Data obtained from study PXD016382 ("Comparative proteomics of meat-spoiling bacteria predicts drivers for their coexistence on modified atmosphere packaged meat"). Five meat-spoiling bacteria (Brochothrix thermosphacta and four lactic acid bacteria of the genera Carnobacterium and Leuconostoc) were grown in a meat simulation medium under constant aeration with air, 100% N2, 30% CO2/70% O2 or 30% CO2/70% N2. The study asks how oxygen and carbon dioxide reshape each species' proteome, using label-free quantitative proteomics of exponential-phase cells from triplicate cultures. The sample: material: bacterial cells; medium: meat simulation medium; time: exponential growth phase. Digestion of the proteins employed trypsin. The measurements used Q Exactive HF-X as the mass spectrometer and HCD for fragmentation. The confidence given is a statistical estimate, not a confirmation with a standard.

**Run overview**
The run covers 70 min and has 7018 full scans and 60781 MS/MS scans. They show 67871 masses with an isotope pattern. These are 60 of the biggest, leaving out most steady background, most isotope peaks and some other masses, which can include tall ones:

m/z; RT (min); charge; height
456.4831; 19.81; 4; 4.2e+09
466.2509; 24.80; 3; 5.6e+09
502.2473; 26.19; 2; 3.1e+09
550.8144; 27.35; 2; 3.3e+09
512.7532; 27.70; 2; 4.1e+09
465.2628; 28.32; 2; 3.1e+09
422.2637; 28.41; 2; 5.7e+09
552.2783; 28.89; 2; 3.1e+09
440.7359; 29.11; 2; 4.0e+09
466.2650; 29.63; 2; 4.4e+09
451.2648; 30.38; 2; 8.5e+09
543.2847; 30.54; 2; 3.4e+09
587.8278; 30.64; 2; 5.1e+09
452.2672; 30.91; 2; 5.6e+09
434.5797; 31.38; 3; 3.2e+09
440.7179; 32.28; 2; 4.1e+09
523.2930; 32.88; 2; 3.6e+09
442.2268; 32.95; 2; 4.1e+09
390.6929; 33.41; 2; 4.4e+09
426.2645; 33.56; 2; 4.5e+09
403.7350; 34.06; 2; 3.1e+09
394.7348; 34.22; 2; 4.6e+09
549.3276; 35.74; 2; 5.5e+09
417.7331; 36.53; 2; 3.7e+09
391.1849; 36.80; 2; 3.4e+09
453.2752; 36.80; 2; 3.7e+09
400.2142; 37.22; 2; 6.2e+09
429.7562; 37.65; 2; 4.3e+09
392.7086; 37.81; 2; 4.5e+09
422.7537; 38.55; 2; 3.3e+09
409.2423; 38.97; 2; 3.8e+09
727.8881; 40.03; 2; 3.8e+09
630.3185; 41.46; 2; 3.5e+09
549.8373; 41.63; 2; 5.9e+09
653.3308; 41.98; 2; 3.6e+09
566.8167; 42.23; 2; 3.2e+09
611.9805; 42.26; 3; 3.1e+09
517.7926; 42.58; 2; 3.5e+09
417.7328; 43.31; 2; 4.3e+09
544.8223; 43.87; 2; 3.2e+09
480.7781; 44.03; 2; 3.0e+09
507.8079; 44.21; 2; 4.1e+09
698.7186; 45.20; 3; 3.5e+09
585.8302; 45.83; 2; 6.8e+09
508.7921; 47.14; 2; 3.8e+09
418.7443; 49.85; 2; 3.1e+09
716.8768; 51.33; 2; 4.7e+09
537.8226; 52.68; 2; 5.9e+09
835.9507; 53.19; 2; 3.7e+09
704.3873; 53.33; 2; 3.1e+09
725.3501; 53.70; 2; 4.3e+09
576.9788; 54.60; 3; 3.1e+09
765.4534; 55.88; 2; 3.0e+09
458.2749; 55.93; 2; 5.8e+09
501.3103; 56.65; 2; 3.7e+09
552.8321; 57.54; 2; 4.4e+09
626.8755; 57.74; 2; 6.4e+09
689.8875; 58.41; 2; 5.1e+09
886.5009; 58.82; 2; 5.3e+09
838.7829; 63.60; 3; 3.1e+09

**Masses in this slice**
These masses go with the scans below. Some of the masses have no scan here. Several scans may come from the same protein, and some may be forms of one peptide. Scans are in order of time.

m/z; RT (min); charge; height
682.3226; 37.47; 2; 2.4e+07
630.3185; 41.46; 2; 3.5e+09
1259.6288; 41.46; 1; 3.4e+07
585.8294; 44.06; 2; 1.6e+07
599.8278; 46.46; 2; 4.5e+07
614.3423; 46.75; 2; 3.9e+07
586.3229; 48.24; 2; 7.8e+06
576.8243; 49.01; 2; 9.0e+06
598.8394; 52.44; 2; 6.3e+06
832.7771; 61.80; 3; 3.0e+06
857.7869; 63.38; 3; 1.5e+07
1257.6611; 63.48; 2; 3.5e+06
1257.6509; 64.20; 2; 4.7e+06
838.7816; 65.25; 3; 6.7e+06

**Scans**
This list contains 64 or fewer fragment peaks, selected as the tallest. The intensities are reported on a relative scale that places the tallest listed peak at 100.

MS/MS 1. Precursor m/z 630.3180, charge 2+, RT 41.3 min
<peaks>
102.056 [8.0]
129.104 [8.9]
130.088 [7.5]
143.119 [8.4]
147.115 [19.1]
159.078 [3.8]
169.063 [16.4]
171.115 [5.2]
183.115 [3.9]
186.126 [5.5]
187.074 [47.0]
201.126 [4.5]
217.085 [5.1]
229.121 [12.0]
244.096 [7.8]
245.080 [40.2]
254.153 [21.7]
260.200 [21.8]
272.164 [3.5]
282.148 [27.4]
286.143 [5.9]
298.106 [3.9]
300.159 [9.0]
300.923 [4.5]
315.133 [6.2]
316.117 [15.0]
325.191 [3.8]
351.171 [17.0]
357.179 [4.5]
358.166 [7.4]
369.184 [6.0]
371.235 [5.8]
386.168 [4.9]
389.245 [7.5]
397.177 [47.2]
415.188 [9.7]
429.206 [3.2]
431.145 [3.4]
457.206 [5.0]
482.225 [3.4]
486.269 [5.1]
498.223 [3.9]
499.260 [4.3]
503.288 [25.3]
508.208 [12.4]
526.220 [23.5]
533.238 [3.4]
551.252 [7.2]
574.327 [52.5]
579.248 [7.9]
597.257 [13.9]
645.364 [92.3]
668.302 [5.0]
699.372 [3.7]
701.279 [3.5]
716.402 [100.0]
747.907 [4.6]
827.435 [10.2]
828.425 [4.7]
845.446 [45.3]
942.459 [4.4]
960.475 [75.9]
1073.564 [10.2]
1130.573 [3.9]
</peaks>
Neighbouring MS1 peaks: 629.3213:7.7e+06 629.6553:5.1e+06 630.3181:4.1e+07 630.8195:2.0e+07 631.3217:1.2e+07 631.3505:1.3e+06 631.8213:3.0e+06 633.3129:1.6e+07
Marked peaks:
102.056: a1
129.104: y1-H2O
130.088: y1-NH3
143.119: internal GL-CO
147.115: y1
159.078: a2
169.063: b2-H2O
171.115: internal GL
187.074: b2
201.126: internal LD-CO
217.085: internal DE-CO
229.121: internal LD
244.096: internal NE
245.080: internal DE
260.200: y2
272.164: a3
282.148: b3-H2O
286.143: internal GLD
298.106: internal DEA-H2O
300.159: b3
315.133: internal ANE
316.117: internal DEA
357.179: internal NEL
358.166: internal LDE
371.235: y3-H2O
389.245: y3
397.177: b4-H2O
415.188: b4
429.206: internal LDEA
503.288: y4
526.220: b5-H2O
574.327: y5
597.257: b6-H2O
645.364: y6
668.302: b7-H2O
699.372: y7-NH3
716.402: y7
827.435: y8-H2O
828.425: y8-NH3
845.446: y8
942.459: y9-H2O
960.475: y9
1073.564: y10
1130.573: y11
Hits: {"EGLDEAAANELK": "secure"}
Protein: Large ribosomal subunit protein bL12 (rplL, A0AB35G103)

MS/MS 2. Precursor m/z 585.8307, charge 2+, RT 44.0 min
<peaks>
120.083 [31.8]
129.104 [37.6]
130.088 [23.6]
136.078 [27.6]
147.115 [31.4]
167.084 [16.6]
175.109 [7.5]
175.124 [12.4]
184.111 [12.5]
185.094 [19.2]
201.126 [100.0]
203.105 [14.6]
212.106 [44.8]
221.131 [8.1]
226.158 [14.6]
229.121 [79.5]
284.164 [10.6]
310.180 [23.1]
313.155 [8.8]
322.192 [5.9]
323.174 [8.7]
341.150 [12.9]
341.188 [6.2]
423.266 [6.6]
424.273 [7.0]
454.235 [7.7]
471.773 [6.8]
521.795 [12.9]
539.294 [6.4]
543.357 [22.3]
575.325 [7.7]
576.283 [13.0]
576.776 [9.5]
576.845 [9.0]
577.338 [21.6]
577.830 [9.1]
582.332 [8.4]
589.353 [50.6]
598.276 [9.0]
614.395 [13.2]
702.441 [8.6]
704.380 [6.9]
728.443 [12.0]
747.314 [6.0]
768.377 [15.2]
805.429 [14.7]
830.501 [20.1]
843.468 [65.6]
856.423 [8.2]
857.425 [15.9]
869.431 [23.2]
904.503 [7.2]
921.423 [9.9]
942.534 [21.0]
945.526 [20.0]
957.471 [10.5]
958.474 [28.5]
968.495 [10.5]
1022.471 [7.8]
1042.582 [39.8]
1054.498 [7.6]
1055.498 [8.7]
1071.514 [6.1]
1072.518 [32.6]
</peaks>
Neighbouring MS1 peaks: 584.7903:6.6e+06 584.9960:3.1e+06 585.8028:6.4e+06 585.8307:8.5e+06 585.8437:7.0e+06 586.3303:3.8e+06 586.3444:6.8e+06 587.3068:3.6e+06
Marked peaks:
129.104: y1-H2O
130.088: y1-NH3
147.115: y1
201.126: a2
229.121: b2
310.180: b3-H2O
471.773: y9++
543.357: y5
614.395: y6
728.443: y7
843.468: y8
942.534: y9
Hits: {"DLVDNAPSIVK": "secure"}
Protein: Large ribosomal subunit protein bL12 (rplL, A0AB35G103)
Probable second peptide in the scan: KPDQIPGIFR [z=2] - b2 226.158, y2 322.192, b3 341.188, b5 582.332, y5 589.353, y6 702.441, y7 830.501, y8 945.526, y9 1042.582

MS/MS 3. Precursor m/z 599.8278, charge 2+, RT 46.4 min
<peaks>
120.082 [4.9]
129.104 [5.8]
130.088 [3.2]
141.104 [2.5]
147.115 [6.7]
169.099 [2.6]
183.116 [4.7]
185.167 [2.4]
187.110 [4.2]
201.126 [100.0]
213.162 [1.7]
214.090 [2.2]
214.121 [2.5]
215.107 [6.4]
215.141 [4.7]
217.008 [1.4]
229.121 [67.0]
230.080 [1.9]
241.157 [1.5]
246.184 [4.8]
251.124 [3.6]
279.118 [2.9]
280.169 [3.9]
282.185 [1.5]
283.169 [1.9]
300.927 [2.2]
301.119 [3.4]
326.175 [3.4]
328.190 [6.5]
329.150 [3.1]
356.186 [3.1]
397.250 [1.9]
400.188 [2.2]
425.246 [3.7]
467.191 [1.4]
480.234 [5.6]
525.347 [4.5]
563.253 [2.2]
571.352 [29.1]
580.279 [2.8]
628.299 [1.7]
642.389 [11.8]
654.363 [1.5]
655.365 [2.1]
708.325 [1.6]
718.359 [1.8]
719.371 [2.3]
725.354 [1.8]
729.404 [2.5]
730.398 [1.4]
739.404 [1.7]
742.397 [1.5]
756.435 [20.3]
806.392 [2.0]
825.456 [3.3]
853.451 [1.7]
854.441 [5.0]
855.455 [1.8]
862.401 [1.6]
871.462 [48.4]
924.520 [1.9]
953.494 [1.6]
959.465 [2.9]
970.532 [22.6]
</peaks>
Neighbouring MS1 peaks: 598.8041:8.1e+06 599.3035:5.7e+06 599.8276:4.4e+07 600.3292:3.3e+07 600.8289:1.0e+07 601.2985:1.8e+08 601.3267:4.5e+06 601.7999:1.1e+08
Relative to scan 2, this peptide measures about 27.99 Da heavier. The peaks in common include that scan's b2 and y1. Shifted by that mass: scan 2's y5 to 571.352, y6 to 642.389, y7 to 756.435, y8 to 871.462, y9 to 970.532.
Marked peaks:
129.104: y1-H2O
130.088: y1-NH3
141.104: internal AP-CO
147.115: y1
169.099: internal AP
185.167: internal LV-CO
187.110: internal VD-CO
201.126: a2
213.162: internal LV
215.107: internal VD
229.121: b2
230.080: internal DN
246.184: y2
301.119: internal DNA
326.175: internal PS[Formyl]I
328.190: b3
329.150: internal VDN
400.188: internal VDNA
425.246: internal PS[Formyl]IV
571.352: y5
628.299: b6
642.389: y6
708.325: b7-NH3
725.354: b7
739.404: y7-NH3
756.435: y7
853.451: y8-H2O
854.441: y8-NH3
871.462: y8
970.532: y9
Hits: {"DLVDNAPS[Formyl]IVK": "probable"}
Protein: Large ribosomal subunit protein bL12 (rplL, A0AB35G103)

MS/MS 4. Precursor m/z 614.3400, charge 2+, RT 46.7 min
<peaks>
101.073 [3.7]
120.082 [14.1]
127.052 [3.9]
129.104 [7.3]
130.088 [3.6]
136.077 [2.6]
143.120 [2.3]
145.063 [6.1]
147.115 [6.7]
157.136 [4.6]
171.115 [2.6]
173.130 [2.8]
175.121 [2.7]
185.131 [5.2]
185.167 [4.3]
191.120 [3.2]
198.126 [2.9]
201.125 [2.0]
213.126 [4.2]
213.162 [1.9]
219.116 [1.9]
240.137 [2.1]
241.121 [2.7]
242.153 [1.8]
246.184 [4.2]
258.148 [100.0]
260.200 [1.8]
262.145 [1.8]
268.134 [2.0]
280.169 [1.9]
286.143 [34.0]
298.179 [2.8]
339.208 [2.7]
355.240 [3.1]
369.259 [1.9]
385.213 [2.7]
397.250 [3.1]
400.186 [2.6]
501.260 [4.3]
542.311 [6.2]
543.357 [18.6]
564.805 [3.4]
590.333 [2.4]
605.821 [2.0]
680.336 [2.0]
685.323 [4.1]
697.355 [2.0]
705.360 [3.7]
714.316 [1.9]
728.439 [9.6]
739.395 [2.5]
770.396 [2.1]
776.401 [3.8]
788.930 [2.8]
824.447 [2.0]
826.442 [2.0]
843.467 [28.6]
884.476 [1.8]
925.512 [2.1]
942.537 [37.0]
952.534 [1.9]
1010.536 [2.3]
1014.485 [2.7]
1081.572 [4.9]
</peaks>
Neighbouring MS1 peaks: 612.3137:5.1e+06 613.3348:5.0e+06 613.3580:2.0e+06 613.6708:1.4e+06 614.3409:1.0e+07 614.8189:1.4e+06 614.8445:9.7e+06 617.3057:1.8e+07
Marked peaks:
129.104: y1-H2O
130.088: y1-NH3
145.063: a1
147.115: y1
173.130: internal SI-CO
185.167: internal LV-CO
201.125: internal SI
213.162: internal LV
246.184: y2
258.148: a2
268.134: b2-H2O
280.169: internal PSI-H2O
286.143: b2
298.179: internal PSI
385.213: b3
397.250: internal PSIV
400.186: internal VDNA
543.357: y5
605.821: prec-NH3++
685.323: b6
728.439: y7
826.442: y8-NH3
843.467: y8
925.512: y9-NH3
942.537: y9
1081.572: b10
Hits: {"[Carbamidomethyl]-DLVDNAPSIVK": "uncertain", "D[Carbamidomethyl]LVDNAPSIVK": "outside chance"}
Protein: Large ribosomal subunit protein bL12 (rplL, A0AB35G103), if the peptide is right

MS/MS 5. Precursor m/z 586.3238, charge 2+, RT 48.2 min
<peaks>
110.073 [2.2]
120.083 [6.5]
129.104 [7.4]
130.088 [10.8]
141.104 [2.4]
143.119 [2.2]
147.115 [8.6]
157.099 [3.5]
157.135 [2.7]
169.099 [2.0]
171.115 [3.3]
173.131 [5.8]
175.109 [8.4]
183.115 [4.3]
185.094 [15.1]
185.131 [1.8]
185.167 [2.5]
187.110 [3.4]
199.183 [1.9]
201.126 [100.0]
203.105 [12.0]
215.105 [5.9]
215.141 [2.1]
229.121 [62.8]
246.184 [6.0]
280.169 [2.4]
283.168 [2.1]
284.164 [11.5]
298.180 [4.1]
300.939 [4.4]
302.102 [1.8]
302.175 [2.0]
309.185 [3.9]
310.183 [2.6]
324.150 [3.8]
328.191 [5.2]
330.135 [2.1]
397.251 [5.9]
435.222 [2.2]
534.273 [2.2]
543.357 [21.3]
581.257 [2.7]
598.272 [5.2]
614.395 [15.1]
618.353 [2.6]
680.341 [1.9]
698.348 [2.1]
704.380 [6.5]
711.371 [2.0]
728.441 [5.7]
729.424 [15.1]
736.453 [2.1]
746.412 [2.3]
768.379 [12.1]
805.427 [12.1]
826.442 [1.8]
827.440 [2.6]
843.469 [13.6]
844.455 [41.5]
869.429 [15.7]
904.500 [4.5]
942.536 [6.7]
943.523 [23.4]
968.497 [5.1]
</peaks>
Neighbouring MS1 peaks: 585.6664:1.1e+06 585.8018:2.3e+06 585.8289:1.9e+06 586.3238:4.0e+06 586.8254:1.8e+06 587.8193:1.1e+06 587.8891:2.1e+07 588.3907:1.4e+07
Compared with scan 2, the neutral mass is about 0.99 Da heavier. The peaks in common include scan 2's b2, y1, y5 and y6. Moved by the same mass: that scan's y7 to 729.424, y8 to 844.455, y9 to 943.523.
Marked peaks:
129.104: y1-H2O
130.088: y1-NH3
141.104: internal AP-CO
147.115: y1
157.099: internal PS-CO
169.099: internal AP
185.094: internal PS
187.110: internal VD-CO
201.126: a2
215.105: internal VD
229.121: b2
246.184: y2
280.169: internal PSI-H2O
298.180: internal PSI
302.102: internal DN[Deamidated]A
310.183: b3-H2O
328.191: b3
330.135: internal VDN[Deamidated]
397.251: internal PSIV
543.357: y5
614.395: y6
729.424: y7
826.442: y8-H2O
844.455: y8
943.523: y9
Hits: {"DLVDN[Deamidated]APSIVK": "secure"}
Protein: Large ribosomal subunit protein bL12 (rplL, A0AB35G103)

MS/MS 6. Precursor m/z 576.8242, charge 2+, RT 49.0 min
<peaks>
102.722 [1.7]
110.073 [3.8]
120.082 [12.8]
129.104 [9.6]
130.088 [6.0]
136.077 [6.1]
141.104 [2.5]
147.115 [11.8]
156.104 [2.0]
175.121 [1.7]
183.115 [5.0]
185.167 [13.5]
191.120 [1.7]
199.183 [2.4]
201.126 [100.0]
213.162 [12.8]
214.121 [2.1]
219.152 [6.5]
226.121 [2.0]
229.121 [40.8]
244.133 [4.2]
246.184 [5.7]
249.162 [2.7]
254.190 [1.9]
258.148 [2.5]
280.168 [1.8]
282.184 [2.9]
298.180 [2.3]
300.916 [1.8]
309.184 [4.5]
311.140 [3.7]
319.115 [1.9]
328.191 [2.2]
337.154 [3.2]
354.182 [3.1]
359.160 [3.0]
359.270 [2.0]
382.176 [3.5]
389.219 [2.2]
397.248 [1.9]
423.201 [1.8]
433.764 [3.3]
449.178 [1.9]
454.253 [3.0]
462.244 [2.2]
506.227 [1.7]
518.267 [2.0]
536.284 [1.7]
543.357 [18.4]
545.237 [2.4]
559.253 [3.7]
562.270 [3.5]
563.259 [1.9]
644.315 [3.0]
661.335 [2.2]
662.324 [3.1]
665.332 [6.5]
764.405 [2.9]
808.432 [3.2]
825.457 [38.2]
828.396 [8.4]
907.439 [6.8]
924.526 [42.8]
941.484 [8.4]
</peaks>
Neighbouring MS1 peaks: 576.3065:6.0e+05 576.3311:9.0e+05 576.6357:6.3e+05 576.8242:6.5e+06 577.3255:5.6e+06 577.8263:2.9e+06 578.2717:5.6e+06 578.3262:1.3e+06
Against scan 2, this peptide measures about 18.01 Da lighter. Shared peaks include scan 2's b2, y1 and y5. Moved by the same mass: scan 2's y8 to 825.457, y9 to 924.526.
Marked peaks:
129.104: y1-H2O
130.088: y1-NH3
147.115: y1
185.167: internal LV-CO
201.126: a2
213.162: internal LV
229.121: b2
246.184: y2
280.168: internal PSI-H2O
298.180: internal PSI
311.140: internal VD[Dehydrated]N
328.191: b3
359.270: y3
382.176: internal VD[Dehydrated]NA
397.248: internal PSIV
454.253: y9-NH3++
543.357: y5
808.432: y8-NH3
825.457: y8
924.526: y9
Hits: {"DLVD[Dehydrated]NAPSIVK": "probable"}
Protein: Large ribosomal subunit protein bL12 (rplL, A0AB35G103)

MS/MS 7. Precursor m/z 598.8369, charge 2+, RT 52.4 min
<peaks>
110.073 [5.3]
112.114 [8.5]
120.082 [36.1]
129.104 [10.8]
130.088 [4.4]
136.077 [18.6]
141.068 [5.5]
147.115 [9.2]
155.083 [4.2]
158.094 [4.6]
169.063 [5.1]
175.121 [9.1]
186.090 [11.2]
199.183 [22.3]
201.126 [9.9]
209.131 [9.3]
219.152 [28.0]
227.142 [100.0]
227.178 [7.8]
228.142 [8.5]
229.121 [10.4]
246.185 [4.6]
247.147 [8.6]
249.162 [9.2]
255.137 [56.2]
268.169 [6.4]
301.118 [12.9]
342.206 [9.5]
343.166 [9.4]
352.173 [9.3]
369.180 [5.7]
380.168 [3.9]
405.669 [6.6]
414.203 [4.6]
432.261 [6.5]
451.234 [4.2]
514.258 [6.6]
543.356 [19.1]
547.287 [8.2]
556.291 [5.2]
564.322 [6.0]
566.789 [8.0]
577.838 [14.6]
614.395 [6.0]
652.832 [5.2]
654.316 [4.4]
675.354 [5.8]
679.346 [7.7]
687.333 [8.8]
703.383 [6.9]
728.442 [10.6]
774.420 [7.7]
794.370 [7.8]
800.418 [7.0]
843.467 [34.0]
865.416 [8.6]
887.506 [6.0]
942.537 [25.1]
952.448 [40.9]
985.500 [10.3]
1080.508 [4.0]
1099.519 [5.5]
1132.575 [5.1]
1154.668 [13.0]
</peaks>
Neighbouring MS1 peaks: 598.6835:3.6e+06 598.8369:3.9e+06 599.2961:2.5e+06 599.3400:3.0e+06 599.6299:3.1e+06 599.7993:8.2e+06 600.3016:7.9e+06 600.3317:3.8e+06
Against scan 2, this peptide measures about 26.01 Da heavier. Shared peaks include that scan's y1, y5, y6, y7, y8 and y9. Moved by the same mass: that scan's b2 to 255.137.
Marked peaks:
129.104: y1-H2O
130.088: y1-NH3
147.115: y1
227.142: a2
246.185: y2
255.137: b2
301.118: internal DNA
543.356: y5
614.395: y6
654.316: b6
728.442: y7
843.467: y8
942.537: y9
Hits: {"[Delta:H(2)C(2)]-DLVDNAPSIVK": "favoured"}
Protein: Large ribosomal subunit protein bL12 (rplL, A0AB35G103), if the peptide is right

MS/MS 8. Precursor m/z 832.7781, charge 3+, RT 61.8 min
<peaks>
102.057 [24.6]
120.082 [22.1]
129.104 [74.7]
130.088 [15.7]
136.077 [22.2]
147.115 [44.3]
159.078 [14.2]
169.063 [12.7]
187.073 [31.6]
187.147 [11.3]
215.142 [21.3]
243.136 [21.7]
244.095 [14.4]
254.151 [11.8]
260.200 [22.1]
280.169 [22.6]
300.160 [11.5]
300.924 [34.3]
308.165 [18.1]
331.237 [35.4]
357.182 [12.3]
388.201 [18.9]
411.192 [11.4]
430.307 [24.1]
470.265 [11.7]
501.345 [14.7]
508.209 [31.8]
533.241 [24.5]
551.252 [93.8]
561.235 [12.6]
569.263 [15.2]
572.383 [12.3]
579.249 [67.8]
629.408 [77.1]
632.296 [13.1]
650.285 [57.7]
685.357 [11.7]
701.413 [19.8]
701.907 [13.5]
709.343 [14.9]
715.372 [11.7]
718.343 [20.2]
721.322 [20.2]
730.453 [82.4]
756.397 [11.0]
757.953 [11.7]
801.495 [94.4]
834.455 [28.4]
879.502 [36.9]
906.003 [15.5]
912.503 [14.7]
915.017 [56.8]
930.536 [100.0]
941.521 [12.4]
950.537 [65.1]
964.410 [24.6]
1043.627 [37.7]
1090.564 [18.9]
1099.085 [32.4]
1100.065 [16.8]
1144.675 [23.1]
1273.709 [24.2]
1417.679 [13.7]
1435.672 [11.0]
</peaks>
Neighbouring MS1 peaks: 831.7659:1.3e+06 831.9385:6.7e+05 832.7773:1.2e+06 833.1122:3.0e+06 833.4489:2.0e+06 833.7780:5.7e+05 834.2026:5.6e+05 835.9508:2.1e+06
Marked peaks:
102.057: a1
129.104: y1-H2O
130.088: y1-NH3
147.115: y1
159.078: a2
169.063: b2-H2O
187.073: b2
187.147: internal TL-CO
215.142: internal TL
243.136: internal EL
244.095: internal NE
260.200: y2
300.160: b3
331.237: y3
357.182: internal NEL
411.192: internal LD[Dehydrated]EA
430.307: y4
501.345: y5
508.209: b5-H2O
572.383: y6
579.249: b6-H2O
629.408: y7
650.285: b7-H2O
701.413: y14++
718.343: b14-H2O++
721.322: b8-H2O
730.453: y8
757.953: y15++
801.495: y9
879.502: y17++
906.003: y18-H2O++
915.017: y18++
930.536: y10
941.521: y19-H2O++
950.537: y19++
964.410: b10-H2O
1043.627: y11
1090.564: y22-NH3++
1099.085: y22++
1144.675: y12
1273.709: y13
1435.672: b14-H2O
Hits: {"EGLD[Dehydrated]EAAANELKETLEATGAAVALK": "uncertain", "EGLDE[Dehydrated]AAANELKETLEATGAAVALK": "uncertain"}
Protein: Large ribosomal subunit protein bL12 (rplL, A0AB35G103)

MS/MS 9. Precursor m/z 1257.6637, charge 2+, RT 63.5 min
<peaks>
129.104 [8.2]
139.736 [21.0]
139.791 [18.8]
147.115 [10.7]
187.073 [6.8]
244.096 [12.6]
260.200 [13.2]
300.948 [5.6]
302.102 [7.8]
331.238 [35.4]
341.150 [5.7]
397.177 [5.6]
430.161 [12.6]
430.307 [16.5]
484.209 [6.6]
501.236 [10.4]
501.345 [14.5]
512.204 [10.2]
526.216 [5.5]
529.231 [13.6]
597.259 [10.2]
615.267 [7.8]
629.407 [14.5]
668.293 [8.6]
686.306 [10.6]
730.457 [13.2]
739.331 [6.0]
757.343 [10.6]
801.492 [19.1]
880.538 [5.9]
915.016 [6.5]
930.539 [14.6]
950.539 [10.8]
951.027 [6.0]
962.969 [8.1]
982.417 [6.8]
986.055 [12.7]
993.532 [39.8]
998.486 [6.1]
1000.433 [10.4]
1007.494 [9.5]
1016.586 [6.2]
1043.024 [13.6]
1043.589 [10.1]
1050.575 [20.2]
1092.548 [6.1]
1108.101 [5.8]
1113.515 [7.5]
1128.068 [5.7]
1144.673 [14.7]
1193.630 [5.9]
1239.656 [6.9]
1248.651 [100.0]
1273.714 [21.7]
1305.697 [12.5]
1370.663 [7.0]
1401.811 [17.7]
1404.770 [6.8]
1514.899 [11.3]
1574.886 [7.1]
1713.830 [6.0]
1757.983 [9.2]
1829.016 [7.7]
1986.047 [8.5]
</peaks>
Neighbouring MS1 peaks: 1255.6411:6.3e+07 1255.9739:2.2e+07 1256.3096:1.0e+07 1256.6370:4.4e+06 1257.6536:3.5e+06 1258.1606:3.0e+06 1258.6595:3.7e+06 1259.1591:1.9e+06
Compared with scan 1, the neutral mass is about 1254.69 Da heavier. The peaks in common include that scan's b2, y1 and y2. Shifted by that mass: scan 1's y4 to 1757.983 (y17 here), y5 to 1829.016 (y18 here).
Marked peaks:
129.104: y1-H2O
147.115: y1
187.073: b2
244.096: internal NE
260.200: y2
331.238: y3
397.177: b4-H2O
430.307: y4
501.345: y5
526.216: b5-H2O
597.259: b6-H2O
615.267: b6
629.407: y7
668.293: b7-H2O
686.306: b7
730.457: y8
739.331: b8-H2O
757.343: b8
801.492: y9
915.016: y18++
930.539: y10
950.539: y19++
962.969: b19-H2O++
982.417: b10-H2O
986.055: y20++
998.486: b20-H2O++
1000.433: b10
1007.494: b20++
1043.024: b21++
1050.575: y21++
1092.548: b22++
1108.101: y22++
1113.515: b11
1128.068: b23++
1144.673: y12
1248.651: prec-H2O++
1273.714: y13
1370.663: b13
1401.811: y14
1514.899: y15
1713.830: b16
1757.983: y17
1829.016: y18
Hits: {"EGLDEAAANELKETLEATGAAVALK": "secure"}
Protein: Large ribosomal subunit protein bL12 (rplL, A0AB35G103)

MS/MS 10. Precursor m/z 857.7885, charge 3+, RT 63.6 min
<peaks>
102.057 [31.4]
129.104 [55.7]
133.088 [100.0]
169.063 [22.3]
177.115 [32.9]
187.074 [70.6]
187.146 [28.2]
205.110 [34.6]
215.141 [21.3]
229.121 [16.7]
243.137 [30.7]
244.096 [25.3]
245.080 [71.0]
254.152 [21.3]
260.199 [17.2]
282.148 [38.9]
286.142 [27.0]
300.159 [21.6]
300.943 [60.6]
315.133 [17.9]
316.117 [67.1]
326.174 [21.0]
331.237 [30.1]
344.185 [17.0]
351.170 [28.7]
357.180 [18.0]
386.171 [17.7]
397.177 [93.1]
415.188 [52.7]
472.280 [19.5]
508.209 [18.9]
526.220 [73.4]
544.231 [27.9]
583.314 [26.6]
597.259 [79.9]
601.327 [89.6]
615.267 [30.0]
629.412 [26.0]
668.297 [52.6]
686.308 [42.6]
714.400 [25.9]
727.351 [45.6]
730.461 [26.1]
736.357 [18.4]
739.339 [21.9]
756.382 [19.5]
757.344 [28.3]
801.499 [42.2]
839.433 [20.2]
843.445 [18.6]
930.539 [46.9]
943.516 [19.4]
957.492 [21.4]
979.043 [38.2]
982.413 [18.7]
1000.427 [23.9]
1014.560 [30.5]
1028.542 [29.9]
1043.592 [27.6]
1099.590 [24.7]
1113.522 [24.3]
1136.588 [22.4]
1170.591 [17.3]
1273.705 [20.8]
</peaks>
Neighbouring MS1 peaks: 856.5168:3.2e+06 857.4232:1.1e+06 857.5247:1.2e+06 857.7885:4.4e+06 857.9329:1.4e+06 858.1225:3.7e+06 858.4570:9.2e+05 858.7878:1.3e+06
Marked peaks: nothing assigned
Hits: no peptide assigned

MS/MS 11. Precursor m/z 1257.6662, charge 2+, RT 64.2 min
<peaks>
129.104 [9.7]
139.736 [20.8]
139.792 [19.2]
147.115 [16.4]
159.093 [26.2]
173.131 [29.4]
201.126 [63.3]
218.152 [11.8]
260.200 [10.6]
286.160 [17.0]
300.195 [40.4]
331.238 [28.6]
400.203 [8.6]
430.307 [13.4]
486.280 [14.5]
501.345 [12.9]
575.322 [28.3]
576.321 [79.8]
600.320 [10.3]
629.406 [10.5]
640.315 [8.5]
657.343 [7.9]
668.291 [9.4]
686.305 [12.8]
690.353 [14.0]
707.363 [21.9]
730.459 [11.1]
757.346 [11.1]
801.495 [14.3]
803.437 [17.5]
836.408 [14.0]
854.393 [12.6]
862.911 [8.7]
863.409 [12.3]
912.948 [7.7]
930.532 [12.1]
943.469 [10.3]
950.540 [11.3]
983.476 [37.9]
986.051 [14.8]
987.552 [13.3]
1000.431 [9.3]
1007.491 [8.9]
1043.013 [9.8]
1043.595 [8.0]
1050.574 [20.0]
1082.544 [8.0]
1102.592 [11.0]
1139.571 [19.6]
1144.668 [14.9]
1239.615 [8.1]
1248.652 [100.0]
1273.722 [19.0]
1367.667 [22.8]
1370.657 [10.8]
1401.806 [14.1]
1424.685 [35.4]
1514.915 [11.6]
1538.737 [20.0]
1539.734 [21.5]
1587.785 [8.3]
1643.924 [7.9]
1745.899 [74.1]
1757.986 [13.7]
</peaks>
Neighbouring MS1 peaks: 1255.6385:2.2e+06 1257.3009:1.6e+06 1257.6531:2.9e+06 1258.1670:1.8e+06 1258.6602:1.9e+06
The same precursor as scan 9. The peaks in common include that scan's y12, y13, y14, y15, y17, y19++, y20++ and y21++.
Marked peaks:
129.104: y1-H2O
147.115: y1
260.200: y2
331.238: y3
430.307: y4
501.345: y5
629.406: y7
668.291: b7-H2O
686.305: b7
730.459: y8
757.346: b8
801.495: y9
930.532: y10
943.469: b18++
950.540: y19++
986.051: y20++
1000.431: b10
1007.491: b20++
1043.013: b21++
1050.574: y21++
1144.668: y12
1248.652: prec-H2O++
1273.722: y13
1370.657: b13
1401.806: y14
1514.915: y15
1643.924: y16
1757.986: y17
Hits: {"EGLDEAAANELKETLEATGAAVALK": "secure"}
Protein: Large ribosomal subunit protein bL12 (rplL, A0AB35G103)

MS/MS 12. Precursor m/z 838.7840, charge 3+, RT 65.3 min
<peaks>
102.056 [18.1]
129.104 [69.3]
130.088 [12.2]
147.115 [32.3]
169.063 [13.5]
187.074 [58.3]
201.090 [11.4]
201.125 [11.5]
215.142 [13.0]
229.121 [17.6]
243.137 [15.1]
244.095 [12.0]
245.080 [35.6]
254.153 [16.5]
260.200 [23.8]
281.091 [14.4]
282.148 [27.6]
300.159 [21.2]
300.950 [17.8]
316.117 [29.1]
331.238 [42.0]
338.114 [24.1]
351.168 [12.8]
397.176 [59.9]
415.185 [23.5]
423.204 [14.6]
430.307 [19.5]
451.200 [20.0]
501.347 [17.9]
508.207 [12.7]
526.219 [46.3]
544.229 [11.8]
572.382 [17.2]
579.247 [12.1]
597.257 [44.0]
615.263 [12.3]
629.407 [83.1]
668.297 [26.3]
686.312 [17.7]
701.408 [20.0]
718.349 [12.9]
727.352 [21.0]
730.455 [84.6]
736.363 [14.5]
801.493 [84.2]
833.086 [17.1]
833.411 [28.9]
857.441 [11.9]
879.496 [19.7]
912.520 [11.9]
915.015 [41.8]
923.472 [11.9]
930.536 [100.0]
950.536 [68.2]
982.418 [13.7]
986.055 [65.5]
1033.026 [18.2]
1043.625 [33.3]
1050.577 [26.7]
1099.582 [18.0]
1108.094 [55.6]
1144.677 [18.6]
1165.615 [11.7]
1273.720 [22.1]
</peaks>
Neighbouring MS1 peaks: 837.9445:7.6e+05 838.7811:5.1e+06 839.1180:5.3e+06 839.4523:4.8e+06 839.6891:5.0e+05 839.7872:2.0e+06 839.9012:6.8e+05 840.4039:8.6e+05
Same neutral mass as scan 11, in a different charge state. The peaks in common include that scan's y8, y9, y10, y12, y13, y19++, y20++ and y21++.
Marked peaks:
102.056: a1
129.104: y1-H2O
130.088: y1-NH3
147.115: y1
169.063: b2-H2O
187.074: b2
201.090: internal EA
201.125: internal LD-CO
215.142: internal TL
229.121: internal LD
243.137: internal EL
244.095: internal NE
245.080: internal DE
260.200: y2
282.148: b3-H2O
300.159: b3
316.117: internal DEA
331.238: y3
397.176: b4-H2O
415.185: b4
430.307: y4
501.347: y5
526.219: b5-H2O
544.229: b5
572.382: y6
597.257: b6-H2O
629.407: y7
668.297: b7-H2O
686.312: b7
701.408: y14++
727.352: b14-H2O++
730.455: y8
736.363: b14++
801.493: y9
879.496: y17++
912.520: y10-H2O
915.015: y18++
930.536: y10
950.536: y19++
982.418: b10-H2O
986.055: y20++
1043.625: y11
1050.577: y21++
1099.582: y22-NH3++
1108.094: y22++
1144.677: y12
1273.720: y13
Hits: {"EGLDEAAANELKETLEATGAAVALK": "secure"}
Protein: Large ribosomal subunit protein bL12 (rplL, A0AB35G103)

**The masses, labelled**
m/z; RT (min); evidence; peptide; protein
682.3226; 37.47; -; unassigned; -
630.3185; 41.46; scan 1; EGLDEAAANELK; rplL
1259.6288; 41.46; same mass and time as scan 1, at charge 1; EGLDEAAANELK; rplL
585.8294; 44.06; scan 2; DLVDNAPSIVK; rplL
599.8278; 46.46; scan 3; DLVDNAPS[Formyl]IVK; rplL
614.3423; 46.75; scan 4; [Carbamidomethyl]-DLVDNAPSIVK (only a guess); rplL, if the peptide is right
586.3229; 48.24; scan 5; DLVDN[Deamidated]APSIVK; rplL
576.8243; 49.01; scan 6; DLVD[Dehydrated]NAPSIVK; rplL
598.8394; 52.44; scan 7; [Delta:H(2)C(2)]-DLVDNAPSIVK (uncertain); rplL, if the peptide is right
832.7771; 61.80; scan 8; EGLD[Dehydrated]EAAANELKETLEATGAAVALK (site uncertain); rplL
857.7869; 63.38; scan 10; unassigned; -
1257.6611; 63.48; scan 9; EGLDEAAANELKETLEATGAAVALK; rplL
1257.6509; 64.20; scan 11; EGLDEAAANELKETLEATGAAVALK; rplL
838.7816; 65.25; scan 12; EGLDEAAANELKETLEATGAAVALK; rplL

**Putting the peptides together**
- Scans 1, 2, 3, 5, 6, 8, 9, 11 and 12: 3 peptides of Large ribosomal subunit protein bL12 (rplL, A0AB35G103). These scans cover residues 86-121 of its 121 residues. Scans 4 and 7 may belong here too.